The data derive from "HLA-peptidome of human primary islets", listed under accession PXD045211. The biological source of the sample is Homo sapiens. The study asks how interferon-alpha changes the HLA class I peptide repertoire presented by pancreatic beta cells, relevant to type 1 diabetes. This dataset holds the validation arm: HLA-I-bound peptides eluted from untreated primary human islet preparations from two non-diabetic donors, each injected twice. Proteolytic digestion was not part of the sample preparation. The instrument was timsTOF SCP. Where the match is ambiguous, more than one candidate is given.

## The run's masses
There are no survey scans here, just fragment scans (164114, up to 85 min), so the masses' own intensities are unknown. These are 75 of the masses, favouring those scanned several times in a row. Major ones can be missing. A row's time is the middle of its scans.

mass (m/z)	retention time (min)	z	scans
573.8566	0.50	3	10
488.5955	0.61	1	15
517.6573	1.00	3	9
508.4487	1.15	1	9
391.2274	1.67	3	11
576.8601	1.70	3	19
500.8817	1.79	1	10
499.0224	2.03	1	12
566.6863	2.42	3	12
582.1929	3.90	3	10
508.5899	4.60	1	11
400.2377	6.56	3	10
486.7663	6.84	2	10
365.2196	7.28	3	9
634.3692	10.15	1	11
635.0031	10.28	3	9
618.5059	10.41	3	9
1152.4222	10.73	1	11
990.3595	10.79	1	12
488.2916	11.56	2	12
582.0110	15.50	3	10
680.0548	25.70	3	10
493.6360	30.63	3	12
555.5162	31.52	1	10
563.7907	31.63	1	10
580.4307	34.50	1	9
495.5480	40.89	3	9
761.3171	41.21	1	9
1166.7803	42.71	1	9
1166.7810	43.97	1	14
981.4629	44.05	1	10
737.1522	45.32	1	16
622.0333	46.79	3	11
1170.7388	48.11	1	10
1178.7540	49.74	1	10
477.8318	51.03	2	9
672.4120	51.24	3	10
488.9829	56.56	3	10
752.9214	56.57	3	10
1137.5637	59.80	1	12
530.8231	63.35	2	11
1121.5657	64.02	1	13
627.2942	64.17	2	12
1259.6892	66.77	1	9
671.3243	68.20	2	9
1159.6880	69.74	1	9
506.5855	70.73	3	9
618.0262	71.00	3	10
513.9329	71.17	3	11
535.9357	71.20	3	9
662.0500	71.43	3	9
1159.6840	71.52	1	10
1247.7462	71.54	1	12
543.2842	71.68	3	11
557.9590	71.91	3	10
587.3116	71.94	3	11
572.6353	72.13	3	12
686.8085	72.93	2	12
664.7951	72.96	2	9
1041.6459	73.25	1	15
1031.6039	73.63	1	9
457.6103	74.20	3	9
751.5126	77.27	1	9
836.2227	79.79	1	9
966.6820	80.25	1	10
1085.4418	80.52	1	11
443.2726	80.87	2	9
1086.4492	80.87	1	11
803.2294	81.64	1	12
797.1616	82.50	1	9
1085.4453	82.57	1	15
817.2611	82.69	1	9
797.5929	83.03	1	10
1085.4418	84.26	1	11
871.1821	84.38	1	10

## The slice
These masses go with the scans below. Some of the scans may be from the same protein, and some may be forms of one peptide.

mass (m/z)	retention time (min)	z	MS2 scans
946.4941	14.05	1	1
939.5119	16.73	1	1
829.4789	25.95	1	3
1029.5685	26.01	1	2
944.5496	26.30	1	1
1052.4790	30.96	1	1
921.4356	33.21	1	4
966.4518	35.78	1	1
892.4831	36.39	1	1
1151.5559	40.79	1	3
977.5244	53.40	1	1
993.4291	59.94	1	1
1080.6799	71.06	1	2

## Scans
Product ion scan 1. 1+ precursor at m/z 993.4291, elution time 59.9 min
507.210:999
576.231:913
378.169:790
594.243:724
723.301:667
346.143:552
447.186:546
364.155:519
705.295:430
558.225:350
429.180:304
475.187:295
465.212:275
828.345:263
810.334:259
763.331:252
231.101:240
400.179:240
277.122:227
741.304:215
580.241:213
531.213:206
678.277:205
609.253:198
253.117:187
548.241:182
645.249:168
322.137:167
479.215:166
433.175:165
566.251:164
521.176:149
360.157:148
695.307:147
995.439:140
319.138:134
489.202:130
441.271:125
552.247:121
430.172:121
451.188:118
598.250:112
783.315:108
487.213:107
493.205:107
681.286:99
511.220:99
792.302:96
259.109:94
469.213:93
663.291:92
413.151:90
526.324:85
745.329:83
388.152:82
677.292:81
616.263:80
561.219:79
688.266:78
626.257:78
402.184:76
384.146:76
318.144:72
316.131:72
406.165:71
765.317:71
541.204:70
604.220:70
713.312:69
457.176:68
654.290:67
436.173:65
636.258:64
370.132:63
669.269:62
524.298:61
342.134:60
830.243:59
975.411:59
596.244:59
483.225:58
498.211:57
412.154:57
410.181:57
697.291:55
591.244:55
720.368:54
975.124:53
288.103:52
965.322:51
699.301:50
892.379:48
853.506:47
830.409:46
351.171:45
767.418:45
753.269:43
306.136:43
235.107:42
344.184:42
Call: TEFESFSF
Confidence in the match: almost certain
Source protein: Caspase-3 (CASP3, P42574)
Ions assigned:
* 231.101 = b2
* 235.107 = y2-H2O
* 253.117 = y2
* 322.137 = internal-SFS
* 346.143 = internal-FES-H2O
* 364.155 = internal-FES
* 378.169 = b3
* 388.152 = internal-EFE-H2O
* 400.179 = y3
* 406.165 = internal-EFE
* 451.188 = internal-ESFS
* 469.213 = y4-H2O
* 479.215 = a4
* 487.213 = y4
* 489.202 = b4-H2O
* 507.210 = b4
* 511.220 = internal-FESF
* 566.251 = a5
* 576.231 = b5-H2O
* 594.243 = b5
* 598.250 = y5-H2O
* 616.263 = y5
* 713.312 = a6
* 723.301 = b6-H2O
* 741.304 = b6
* 745.329 = y6-H2O
* 763.331 = y6
* 810.334 = b7-H2O
* 828.345 = b7
* 892.379 = y7
* 975.411 = p-H2O

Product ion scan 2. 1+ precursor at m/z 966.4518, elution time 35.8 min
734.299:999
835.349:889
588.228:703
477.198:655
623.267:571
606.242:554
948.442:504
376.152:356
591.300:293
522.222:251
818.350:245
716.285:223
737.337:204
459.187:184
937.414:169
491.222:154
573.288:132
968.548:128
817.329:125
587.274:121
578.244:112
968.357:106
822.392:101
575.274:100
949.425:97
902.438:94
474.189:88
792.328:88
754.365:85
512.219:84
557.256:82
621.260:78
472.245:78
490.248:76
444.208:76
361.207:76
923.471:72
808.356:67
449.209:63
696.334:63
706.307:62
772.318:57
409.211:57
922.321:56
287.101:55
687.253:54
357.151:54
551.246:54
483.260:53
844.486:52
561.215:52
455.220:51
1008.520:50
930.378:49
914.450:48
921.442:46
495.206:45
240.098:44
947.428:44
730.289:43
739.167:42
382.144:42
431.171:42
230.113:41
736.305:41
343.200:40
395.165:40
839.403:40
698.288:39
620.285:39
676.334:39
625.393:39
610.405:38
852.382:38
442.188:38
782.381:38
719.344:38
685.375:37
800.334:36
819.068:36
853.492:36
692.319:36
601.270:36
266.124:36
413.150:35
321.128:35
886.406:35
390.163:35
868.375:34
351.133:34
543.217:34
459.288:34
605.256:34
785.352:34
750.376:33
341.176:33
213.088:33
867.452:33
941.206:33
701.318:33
Call: DPYTEQTI
Confidence in the match: almost certain
Source protein: Plectin (PLEC, Q15149)
Ions assigned:
* 213.088 = b2
* 230.113 = internal-QT
* 343.200 = y3-H2O
* 361.207 = y3
* 376.152 = b3
* 449.209 = a4
* 459.187 = b4-H2O
* 472.245 = y4-H2O
* 477.198 = b4
* 490.248 = y4
* 491.222 = internal-PYTE
* 522.222 = internal-YTEQ
* 573.288 = y5-H2O
* 578.244 = a5
* 588.228 = b5-H2O
* 591.300 = y5
* 606.242 = b5
* 706.307 = a6
* 716.285 = b6-H2O
* 734.299 = b6
* 737.337 = y6-NH3
* 754.365 = y6
* 817.329 = b7-H2O
* 835.349 = b7
* 948.442 = p-H2O
* 949.425 = p-NH3

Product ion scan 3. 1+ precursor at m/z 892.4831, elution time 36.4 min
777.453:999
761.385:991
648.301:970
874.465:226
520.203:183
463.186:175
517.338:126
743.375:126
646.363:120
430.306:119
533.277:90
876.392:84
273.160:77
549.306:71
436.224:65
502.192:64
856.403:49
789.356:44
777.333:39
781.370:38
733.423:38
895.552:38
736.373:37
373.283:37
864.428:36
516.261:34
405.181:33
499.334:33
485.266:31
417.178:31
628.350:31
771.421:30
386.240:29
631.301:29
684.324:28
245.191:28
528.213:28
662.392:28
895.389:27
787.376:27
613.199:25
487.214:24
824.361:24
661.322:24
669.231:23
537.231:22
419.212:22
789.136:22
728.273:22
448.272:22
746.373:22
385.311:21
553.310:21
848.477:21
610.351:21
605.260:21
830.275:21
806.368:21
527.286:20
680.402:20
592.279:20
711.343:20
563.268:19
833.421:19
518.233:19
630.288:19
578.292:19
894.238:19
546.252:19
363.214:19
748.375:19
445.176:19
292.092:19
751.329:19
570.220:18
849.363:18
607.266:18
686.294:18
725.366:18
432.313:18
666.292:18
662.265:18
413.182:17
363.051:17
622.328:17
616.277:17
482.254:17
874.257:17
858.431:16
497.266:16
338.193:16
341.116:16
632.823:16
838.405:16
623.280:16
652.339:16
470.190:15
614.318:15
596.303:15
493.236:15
Call: DPYSGKLI
Confidence in the match: almost certain
Source protein: Plectin (PLEC, Q15149)
Ions assigned:
* 245.191 = y2
* 273.160 = internal-SGK
* 373.283 = y3
* 386.240 = internal-SGKL
* 405.181 = internal-PYSG
* 430.306 = y4
* 436.224 = internal-YSGK
* 445.176 = b4-H2O
* 463.186 = b4
* 499.334 = y5-H2O
* 502.192 = b5-H2O
* 517.338 = y5
* 520.203 = b5
* 533.277 = internal-PYSGK
* 630.288 = b6-H2O
* 646.363 = internal-PYSGKL
* 648.301 = b6
* 662.392 = y6-H2O
* 680.402 = y6
* 743.375 = b7-H2O
* 761.385 = b7
* 777.453 = y7
* 874.465 = p-H2O

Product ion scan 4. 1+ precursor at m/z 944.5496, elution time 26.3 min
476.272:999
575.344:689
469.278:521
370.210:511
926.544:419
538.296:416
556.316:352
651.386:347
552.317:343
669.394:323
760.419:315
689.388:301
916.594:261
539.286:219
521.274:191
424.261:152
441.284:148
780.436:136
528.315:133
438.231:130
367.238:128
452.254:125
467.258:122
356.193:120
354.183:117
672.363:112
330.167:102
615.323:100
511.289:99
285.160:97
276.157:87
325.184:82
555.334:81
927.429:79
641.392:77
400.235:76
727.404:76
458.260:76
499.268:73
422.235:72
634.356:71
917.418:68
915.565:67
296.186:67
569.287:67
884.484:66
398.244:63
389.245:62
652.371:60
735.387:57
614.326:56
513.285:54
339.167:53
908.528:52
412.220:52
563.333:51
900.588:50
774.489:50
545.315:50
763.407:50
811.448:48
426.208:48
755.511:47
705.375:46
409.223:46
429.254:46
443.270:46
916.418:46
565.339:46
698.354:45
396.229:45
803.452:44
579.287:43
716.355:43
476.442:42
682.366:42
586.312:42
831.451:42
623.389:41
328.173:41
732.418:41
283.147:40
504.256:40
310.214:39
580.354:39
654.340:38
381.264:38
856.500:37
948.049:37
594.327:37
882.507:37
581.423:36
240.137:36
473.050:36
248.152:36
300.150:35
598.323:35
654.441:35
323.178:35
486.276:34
Call: ALANVSIEK
Confidence in the match: almost certain
Source protein: Coatomer subunit beta (COPB1, P53618)
Ions assigned:
* 276.157 = y2
* 285.160 = internal-ANV
* 330.167 = internal-SIE
* 370.210 = b4
* 389.245 = y3
* 398.244 = internal-LANV
* 441.284 = a5
* 452.254 = b5-NH3
* 458.260 = y4-H2O
* 469.278 = b5
* 476.272 = y4
* 528.315 = a6
* 538.296 = b6-H2O
* 539.286 = b6-NH3
* 556.316 = b6
* 575.344 = y5
* 641.392 = a7
* 651.386 = b7-H2O
* 652.371 = b7-NH3
* 669.394 = b7
* 672.363 = y6-NH3
* 689.388 = y6
* 760.419 = y7
* 780.436 = b8-H2O
* 926.544 = p-H2O

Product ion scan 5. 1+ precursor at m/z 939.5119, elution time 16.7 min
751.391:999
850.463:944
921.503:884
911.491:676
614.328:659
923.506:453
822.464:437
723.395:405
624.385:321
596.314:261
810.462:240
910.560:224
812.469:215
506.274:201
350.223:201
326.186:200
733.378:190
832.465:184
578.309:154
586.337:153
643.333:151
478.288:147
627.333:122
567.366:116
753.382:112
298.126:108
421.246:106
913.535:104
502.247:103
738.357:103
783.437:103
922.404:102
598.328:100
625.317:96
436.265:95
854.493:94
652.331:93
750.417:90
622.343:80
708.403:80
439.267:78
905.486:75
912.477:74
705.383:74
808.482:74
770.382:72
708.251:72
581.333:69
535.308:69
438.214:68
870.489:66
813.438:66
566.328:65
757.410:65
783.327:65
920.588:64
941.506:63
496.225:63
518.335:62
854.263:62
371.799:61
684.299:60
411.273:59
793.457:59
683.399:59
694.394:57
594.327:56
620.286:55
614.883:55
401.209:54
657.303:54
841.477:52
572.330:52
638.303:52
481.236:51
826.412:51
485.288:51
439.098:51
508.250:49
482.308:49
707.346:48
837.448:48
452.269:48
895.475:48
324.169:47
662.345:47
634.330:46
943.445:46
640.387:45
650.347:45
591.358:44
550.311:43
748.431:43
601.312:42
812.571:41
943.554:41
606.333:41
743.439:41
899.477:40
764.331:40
Call: EWGKLHVA
Confidence in the match: almost certain
Source protein: Plectin (PLEC, Q15149)
Ions assigned:
* 326.186 = y3
* 350.223 = internal-LHV
* 436.265 = internal-GKLH
* 439.267 = y4
* 485.288 = internal-WGKL
* 567.366 = y5
* 586.337 = a5
* 596.314 = b5-H2O
* 614.328 = b5
* 624.385 = y6
* 723.395 = a6
* 733.378 = b6-H2O
* 751.391 = b6
* 810.462 = y7
* 822.464 = a7
* 832.465 = b7-H2O
* 850.463 = b7
* 921.503 = p-H2O

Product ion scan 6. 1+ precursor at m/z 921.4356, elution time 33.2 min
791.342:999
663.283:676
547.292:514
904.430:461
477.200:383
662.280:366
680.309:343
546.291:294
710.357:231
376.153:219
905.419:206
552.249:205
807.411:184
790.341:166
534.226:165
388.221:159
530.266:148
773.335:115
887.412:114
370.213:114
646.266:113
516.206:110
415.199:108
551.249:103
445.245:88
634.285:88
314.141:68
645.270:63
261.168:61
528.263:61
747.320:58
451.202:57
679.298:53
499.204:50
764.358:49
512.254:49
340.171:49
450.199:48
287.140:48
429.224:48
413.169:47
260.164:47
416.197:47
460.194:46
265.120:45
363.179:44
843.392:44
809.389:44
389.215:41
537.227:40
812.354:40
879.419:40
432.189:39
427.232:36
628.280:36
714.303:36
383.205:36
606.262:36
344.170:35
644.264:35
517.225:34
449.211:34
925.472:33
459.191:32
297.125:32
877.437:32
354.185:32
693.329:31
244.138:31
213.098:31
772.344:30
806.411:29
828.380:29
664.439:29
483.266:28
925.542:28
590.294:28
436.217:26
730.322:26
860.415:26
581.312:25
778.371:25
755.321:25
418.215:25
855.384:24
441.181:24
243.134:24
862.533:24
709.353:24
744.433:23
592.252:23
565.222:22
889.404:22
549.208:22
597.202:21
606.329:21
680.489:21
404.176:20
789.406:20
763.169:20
Call: DPYTGQQI
Confidence in the match: almost certain
Source protein: Plectin (PLEC, Q15149) (or a close relative)
Ions assigned:
* 260.164 = y2
* 287.140 = internal-TGQ
* 370.213 = y3-H2O
* 376.153 = b3
* 388.221 = y3
* 415.199 = internal-TGQQ
* 416.197 = internal-TGQQ 13C
* 427.232 = y4-H2O
* 445.245 = y4
* 449.211 = a4
* 450.199 = internal-YTGQ
* 459.191 = b4-H2O
* 477.200 = b4
* 516.206 = b5-H2O
* 534.226 = b5
* 546.291 = y5
* 634.285 = a6
* 644.264 = b6-H2O
* 662.280 = b6
* 709.353 = y6
* 790.341 = b7
* 806.411 = y7

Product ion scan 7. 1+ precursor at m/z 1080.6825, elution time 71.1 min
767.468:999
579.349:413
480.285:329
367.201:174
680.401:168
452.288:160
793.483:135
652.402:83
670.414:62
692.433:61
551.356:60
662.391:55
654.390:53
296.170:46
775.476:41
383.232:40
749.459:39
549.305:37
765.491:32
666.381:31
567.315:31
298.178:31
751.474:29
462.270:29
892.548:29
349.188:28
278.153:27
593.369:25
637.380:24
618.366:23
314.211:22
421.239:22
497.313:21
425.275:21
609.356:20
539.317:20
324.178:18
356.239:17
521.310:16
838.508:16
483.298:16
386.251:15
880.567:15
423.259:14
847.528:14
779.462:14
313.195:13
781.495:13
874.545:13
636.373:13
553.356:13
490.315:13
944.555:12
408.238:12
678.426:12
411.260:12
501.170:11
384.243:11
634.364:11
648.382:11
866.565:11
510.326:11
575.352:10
Call: SLLPPTALVGL
Confidence in the match: almost certain
Source protein: Protein transport protein Sec23A (SEC23A, Q15436)
Ions assigned:
* 314.211 = b3
* 367.201 = internal-PPTA
* 383.232 = internal-PTAL
* 411.260 = b4
* 480.285 = internal-PPTAL
* 539.317 = internal-PTALVG
* 579.349 = internal-PPTALV
* 609.356 = b6
* 652.402 = y7-H2O
* 662.391 = b7-H2O
* 670.414 = y7
* 680.401 = b7
* 749.459 = y8-H2O
* 765.491 = a8
* 767.468 = y8
* 775.476 = b8-H2O
* 793.483 = b8
* 874.545 = b9-H2O
* 880.567 = y9
* 892.548 = b9

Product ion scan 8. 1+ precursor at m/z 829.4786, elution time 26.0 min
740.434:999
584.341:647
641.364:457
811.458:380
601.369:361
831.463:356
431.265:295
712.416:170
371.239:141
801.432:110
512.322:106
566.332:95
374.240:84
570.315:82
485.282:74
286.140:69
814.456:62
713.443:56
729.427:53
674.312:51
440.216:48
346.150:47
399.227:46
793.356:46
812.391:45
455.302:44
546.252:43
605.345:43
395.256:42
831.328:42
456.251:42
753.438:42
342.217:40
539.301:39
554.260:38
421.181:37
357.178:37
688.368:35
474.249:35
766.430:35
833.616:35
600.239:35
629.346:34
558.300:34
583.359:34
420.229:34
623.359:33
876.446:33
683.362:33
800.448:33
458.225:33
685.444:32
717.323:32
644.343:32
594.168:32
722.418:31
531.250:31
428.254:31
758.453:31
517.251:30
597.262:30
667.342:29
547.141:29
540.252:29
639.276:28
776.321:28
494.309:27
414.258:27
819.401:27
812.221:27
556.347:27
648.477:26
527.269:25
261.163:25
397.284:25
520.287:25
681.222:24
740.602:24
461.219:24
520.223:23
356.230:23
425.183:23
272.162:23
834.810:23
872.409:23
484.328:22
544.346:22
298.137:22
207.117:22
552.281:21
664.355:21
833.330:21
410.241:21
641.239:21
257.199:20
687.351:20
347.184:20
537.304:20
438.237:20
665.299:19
Call: VEGLGKGVA
Confidence in the match: almost certain
Source protein: Plectin (PLEC, Q15149)
Ions assigned:
* 286.140 = b3
* 342.217 = internal-GKGV
* 356.230 = y4-H2O
* 357.178 = internal-EGLG
* 374.240 = y4
* 399.227 = b4
* 428.254 = a5
* 431.265 = y5
* 438.237 = b5-H2O
* 456.251 = b5
* 544.346 = y6
* 556.347 = a6
* 566.332 = b6-H2O
* 584.341 = b6
* 601.369 = y7
* 623.359 = b7-H2O
* 641.364 = b7
* 722.418 = b8-H2O
* 740.434 = b8
* 811.458 = p-H2O

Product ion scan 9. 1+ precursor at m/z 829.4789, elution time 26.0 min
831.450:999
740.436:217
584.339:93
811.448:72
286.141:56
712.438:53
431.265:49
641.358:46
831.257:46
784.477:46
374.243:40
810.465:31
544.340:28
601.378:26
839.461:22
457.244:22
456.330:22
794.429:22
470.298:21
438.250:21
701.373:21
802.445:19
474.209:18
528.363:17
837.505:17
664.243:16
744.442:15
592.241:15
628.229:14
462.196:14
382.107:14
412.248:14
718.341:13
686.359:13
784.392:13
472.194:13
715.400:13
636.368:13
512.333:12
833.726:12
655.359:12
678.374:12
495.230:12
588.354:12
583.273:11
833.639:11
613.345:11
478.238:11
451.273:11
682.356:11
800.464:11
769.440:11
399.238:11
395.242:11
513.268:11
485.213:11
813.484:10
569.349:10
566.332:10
Same precursor as scan 8 and at about the same time. Shared peaks include that scan's b3, b6, b7, b8, y4, y5, y6 and y7.
Call: VEGLGKGVA
Confidence in the match: almost certain
Source protein: Plectin (PLEC, Q15149)
Ions assigned:
* 286.141 = b3
* 374.243 = y4
* 399.238 = b4
* 431.265 = y5
* 438.250 = b5-H2O
* 544.340 = y6
* 566.332 = b6-H2O
* 584.339 = b6
* 601.378 = y7
* 641.358 = b7
* 712.438 = a8
* 740.436 = b8
* 811.448 = p-H2O

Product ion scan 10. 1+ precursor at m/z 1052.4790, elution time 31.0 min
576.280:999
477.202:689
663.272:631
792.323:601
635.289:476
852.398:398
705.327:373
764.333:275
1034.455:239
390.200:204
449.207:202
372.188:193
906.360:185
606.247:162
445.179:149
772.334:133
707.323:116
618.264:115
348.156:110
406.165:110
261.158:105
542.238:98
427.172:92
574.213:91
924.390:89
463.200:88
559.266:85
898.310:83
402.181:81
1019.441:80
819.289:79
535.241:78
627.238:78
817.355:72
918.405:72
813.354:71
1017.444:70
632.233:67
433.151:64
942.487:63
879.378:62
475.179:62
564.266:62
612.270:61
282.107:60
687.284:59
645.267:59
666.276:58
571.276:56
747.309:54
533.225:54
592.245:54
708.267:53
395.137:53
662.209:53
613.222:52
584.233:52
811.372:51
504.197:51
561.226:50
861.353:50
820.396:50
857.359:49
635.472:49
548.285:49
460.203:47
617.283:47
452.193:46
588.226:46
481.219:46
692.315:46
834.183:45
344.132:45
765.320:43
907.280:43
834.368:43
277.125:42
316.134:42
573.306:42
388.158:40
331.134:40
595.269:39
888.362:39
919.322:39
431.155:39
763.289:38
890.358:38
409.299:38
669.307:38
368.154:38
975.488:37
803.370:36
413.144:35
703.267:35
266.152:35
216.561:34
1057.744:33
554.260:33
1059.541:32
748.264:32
Call: AEFEWENK
Confidence in the match: almost certain
Source protein: Coatomer subunit beta (COPB1, P53618)
Ions assigned:
* 261.158 = y2
* 316.134 = internal-EW
* 348.156 = b3
* 372.188 = y3-H2O
* 388.158 = internal-EFE-H2O
* 390.200 = y3
* 406.165 = internal-EFE
* 445.179 = internal-EWE
* 449.207 = a4
* 463.200 = internal-FEW
* 477.202 = b4
* 559.266 = y4-NH3
* 576.280 = y4
* 592.245 = internal-EFEW
* 635.289 = a5
* 645.267 = b5-H2O
* 663.272 = b5
* 705.327 = y5
* 764.333 = a6
* 792.323 = b6
* 834.368 = y6-H2O
* 852.398 = y6
* 888.362 = b7-H2O
* 906.360 = b7
* 1034.455 = p-H2O

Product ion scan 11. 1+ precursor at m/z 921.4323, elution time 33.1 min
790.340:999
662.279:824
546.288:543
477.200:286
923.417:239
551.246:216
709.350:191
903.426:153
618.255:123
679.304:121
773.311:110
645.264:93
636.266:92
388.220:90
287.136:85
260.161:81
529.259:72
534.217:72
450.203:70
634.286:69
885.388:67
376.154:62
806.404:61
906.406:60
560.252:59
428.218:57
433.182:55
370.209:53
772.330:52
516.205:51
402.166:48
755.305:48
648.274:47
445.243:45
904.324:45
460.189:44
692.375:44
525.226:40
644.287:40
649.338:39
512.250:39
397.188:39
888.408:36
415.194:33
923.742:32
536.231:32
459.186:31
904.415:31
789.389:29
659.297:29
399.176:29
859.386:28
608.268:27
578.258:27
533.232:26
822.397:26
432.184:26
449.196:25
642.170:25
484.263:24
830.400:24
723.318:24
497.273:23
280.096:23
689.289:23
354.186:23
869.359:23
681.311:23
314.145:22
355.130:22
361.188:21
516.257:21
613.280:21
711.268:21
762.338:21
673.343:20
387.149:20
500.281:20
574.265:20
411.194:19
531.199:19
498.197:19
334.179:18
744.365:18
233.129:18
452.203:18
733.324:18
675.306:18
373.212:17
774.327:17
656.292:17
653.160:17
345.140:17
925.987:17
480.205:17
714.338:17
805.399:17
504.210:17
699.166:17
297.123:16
The same precursor as scan 6 and at about the same time. The peaks in common include scan 6's b6, b7, y2, y3, y4, y5, y6 and y7.
Call: DPYTGQQI
Confidence in the match: almost certain
Source protein: Plectin (PLEC, Q15149) (or a close relative)
Ions assigned:
* 260.161 = y2
* 287.136 = internal-TGQ
* 314.145 = internal-GQQ
* 370.209 = y3-H2O
* 376.154 = b3
* 388.220 = y3
* 415.194 = internal-TGQQ
* 428.218 = y4-NH3
* 445.243 = y4
* 450.203 = internal-YTGQ
* 459.186 = b4-H2O
* 477.200 = b4
* 516.205 = b5-H2O
* 529.259 = y5-NH3
* 534.217 = b5
* 546.288 = y5
* 634.286 = a6
* 662.279 = b6
* 675.306 = internal-PYTGQQ
* 709.350 = y6
* 762.338 = a7
* 772.330 = b7-H2O
* 773.311 = b7-NH3
* 774.327 = b7-NH3 13C
* 789.389 = y7-NH3
* 790.340 = b7
* 806.404 = y7
* 903.426 = p-H2O
* 904.415 = p-NH3

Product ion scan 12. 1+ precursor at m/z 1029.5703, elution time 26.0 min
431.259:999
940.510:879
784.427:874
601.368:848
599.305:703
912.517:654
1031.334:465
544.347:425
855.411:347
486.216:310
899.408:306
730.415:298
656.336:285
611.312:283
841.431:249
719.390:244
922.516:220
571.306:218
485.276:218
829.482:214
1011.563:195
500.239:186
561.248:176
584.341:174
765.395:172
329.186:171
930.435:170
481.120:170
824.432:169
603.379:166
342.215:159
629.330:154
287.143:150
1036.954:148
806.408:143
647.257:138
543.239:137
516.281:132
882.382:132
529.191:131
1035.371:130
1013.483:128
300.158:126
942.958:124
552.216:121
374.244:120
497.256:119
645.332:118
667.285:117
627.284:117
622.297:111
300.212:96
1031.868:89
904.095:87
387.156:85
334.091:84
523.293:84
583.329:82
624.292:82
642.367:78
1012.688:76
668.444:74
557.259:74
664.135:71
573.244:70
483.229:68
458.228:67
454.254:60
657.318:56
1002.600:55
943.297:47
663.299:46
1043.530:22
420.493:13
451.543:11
Relative to scan 9, this peptide measures about 200.09 Da heavier. The peaks in common include scan 9's y4, y5, y6 and y7. Moved by the same mass: that scan's b6 to 784.427 (b8 here), b7 to 841.431 (b9 here), b8 to 940.510 (b10 here).
Call: AEVEGLGKGVA
Confidence in the match: almost certain
Source protein: Plectin (PLEC, Q15149)
Ions assigned:
* 300.158 = b3
* 342.215 = internal-GKGV
* 374.244 = y4
* 431.259 = y5
* 458.228 = a5
* 486.216 = b5
* 544.347 = y6
* 571.306 = a6
* 584.341 = y7-NH3
* 599.305 = b6
* 601.368 = y7
* 656.336 = b7
* 730.415 = y8
* 784.427 = b8
* 824.432 = b9-NH3
* 829.482 = y9
* 841.431 = b9
* 912.517 = a10
* 922.516 = b10-H2O
* 940.510 = b10
* 1011.563 = p-H2O

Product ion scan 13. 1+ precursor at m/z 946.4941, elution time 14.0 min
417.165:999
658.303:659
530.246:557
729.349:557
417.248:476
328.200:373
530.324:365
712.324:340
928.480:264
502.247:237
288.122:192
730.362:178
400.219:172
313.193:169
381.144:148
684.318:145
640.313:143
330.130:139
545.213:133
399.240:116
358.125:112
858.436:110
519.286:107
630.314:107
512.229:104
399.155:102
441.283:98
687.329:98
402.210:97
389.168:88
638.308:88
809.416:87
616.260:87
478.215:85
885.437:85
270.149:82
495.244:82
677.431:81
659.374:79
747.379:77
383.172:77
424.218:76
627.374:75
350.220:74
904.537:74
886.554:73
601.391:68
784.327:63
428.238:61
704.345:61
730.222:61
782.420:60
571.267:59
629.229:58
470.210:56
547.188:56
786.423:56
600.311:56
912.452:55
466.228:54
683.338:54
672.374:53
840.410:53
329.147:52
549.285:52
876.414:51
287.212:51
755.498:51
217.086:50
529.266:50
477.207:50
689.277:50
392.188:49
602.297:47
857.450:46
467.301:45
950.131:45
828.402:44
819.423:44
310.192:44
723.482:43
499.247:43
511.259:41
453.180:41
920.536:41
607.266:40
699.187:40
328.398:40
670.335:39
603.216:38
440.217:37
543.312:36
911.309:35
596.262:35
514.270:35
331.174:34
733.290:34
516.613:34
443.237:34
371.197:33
Call: SEAEIQAKA
Confidence in the match: almost certain
Source protein: Plectin (PLEC, Q15149)
Ions assigned:
* 217.086 = b2
* 288.122 = b3
* 313.193 = internal-IQA
* 328.200 = internal-QAK
* 330.130 = internal-EAE
* 371.197 = internal-EIQ
* 389.168 = a4
* 399.155 = b4-H2O
* 399.240 = y4-H2O
* 400.219 = y4-NH3
* 417.165 = b4
* 417.248 = y4
* 441.283 = internal-IQAK
* 502.247 = a5
* 512.229 = b5-H2O
* 530.246 = b5
* 530.324 = y5
* 630.314 = a6
* 640.313 = b6-H2O
* 658.303 = b6
* 659.374 = y6
* 712.324 = b7-NH3
* 729.349 = b7
* 730.362 = b7 13C
* 840.410 = b8-NH3
* 857.450 = b8
* 928.480 = p-H2O

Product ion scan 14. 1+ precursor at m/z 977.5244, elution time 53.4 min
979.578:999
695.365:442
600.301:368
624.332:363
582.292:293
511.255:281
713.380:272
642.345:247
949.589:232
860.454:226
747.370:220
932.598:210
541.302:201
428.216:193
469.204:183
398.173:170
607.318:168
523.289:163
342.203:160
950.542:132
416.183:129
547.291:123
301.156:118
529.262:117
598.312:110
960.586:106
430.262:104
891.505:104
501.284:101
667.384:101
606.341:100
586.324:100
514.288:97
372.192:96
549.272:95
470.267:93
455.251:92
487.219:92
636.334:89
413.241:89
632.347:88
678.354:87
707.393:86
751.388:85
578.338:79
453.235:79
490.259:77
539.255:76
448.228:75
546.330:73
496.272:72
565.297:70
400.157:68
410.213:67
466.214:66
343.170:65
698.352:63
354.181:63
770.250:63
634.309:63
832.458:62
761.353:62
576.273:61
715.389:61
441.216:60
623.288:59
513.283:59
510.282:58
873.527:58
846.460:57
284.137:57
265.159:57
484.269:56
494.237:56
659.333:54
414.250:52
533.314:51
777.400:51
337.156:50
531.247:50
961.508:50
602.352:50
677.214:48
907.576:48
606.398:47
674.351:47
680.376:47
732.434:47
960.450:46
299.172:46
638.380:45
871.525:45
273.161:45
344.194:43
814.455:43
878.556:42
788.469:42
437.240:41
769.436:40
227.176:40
Call: ILDAQTAFV
Confidence in the match: highly likely
Source protein: Multidrug resistance-associated protein 1 (ABCC1, P33527)
Ions assigned:
* 227.176 = b2
* 265.159 = y2
* 301.156 = internal-AQT
* 342.203 = b3
* 372.192 = internal-AQTA
* 413.241 = b4
* 414.250 = b4 13C
* 416.183 = internal-DAQT
* 428.216 = internal-LDAQ
* 437.240 = y4
* 523.289 = b5-H2O
* 541.302 = b5
* 547.291 = y5-H2O
* 565.297 = y5
* 624.332 = b6-H2O
* 636.334 = y6
* 642.345 = b6
* 695.365 = b7-H2O
* 713.380 = b7
* 832.458 = a8
* 860.454 = b8

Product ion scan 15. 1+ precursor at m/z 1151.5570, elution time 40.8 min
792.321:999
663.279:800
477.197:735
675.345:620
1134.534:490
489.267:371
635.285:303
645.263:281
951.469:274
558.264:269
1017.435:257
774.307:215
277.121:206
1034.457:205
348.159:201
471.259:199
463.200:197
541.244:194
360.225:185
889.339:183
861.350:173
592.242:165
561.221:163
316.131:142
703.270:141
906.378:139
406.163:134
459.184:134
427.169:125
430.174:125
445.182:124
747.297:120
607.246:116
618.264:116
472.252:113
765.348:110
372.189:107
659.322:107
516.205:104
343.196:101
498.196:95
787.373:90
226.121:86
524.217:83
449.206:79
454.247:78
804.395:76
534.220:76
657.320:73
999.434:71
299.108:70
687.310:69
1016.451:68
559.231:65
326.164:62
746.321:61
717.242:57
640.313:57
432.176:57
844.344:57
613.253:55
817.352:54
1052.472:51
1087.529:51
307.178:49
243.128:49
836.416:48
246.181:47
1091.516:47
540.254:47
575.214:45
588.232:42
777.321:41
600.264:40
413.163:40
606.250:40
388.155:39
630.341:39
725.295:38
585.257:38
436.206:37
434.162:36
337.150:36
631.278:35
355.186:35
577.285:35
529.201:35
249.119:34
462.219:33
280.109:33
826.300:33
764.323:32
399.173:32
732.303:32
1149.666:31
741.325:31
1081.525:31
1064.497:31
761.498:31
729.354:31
Against scan 10, this peptide measures about 99.08 Da heavier. Recurring here: that scan's b3, b4, b5, b6 and b7. Shifted by that mass: scan 10's y3 to 489.267 (y4 here), y4 to 675.345 (y5 here), y5 to 804.395 (y6 here), y6 to 951.469 (y7 here).
Call: AEFEWENKV
Confidence in the match: almost certain
Source protein: Coatomer subunit beta (COPB1, P53618)
Ions assigned:
* 246.181 = y2
* 249.119 = internal-EF-CO
* 277.121 = internal-EF
* 316.131 = internal-EW
* 348.159 = b3
* 360.225 = y3
* 372.189 = internal-ENK
* 388.155 = internal-EFE-H2O
* 406.163 = internal-EFE
* 430.174 = internal-WEN
* 445.182 = internal-FEW-H2O
* 449.206 = a4
* 459.184 = b4-H2O
* 463.200 = internal-FEW
* 471.259 = y4-H2O
* 477.197 = b4
* 489.267 = y4
* 558.264 = internal-WENK
* 592.242 = internal-EFEW
* 635.285 = a5
* 645.263 = b5-H2O
* 663.279 = b5
* 675.345 = y5
* 764.323 = a6
* 774.307 = b6-H2O
* 787.373 = y6-NH3
* 792.321 = b6
* 804.395 = y6
* 889.339 = b7-NH3
* 906.378 = b7
* 951.469 = y7
* 1016.451 = b8-H2O
* 1017.435 = b8-NH3
* 1034.457 = b8
* 1134.534 = p-NH3

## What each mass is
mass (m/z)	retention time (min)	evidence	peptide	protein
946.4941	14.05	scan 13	SEAEIQAKA	PLEC
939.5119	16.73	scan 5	EWGKLHVA	PLEC
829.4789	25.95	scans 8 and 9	VEGLGKGVA	PLEC
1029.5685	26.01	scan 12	AEVEGLGKGVA	PLEC
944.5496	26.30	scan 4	ALANVSIEK	COPB1
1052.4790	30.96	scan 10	AEFEWENK	COPB1
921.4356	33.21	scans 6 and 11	DPYTGQQI	PLEC (or a close relative)
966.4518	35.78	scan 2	DPYTEQTI	PLEC
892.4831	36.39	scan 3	DPYSGKLI	PLEC
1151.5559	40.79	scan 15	AEFEWENKV	COPB1
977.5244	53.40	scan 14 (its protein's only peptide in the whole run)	ILDAQTAFV	ABCC1 (rests on one peptide)
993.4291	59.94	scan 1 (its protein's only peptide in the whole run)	TEFESFSF	CASP3 (rests on one peptide)
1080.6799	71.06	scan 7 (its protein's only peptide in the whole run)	SLLPPTALVGL	SEC23A (rests on one peptide)

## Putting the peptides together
- Scans 2, 3, 5, 6, 8, 9, 11, 12 and 13: 7 peptides of Plectin (PLEC, Q15149). These scans cover residues 506-513, 1168-1178, 1566-1574, 2916-2923, 3910-3917 and 4153-4160 of its 4684 residues. 1 of the peptides could also come from a close relative.
- Scans 4, 10 and 15: 3 peptides of Coatomer subunit beta (COPB1, P53618). These scans cover residues 845-853 and 905-913 of its 953 residues.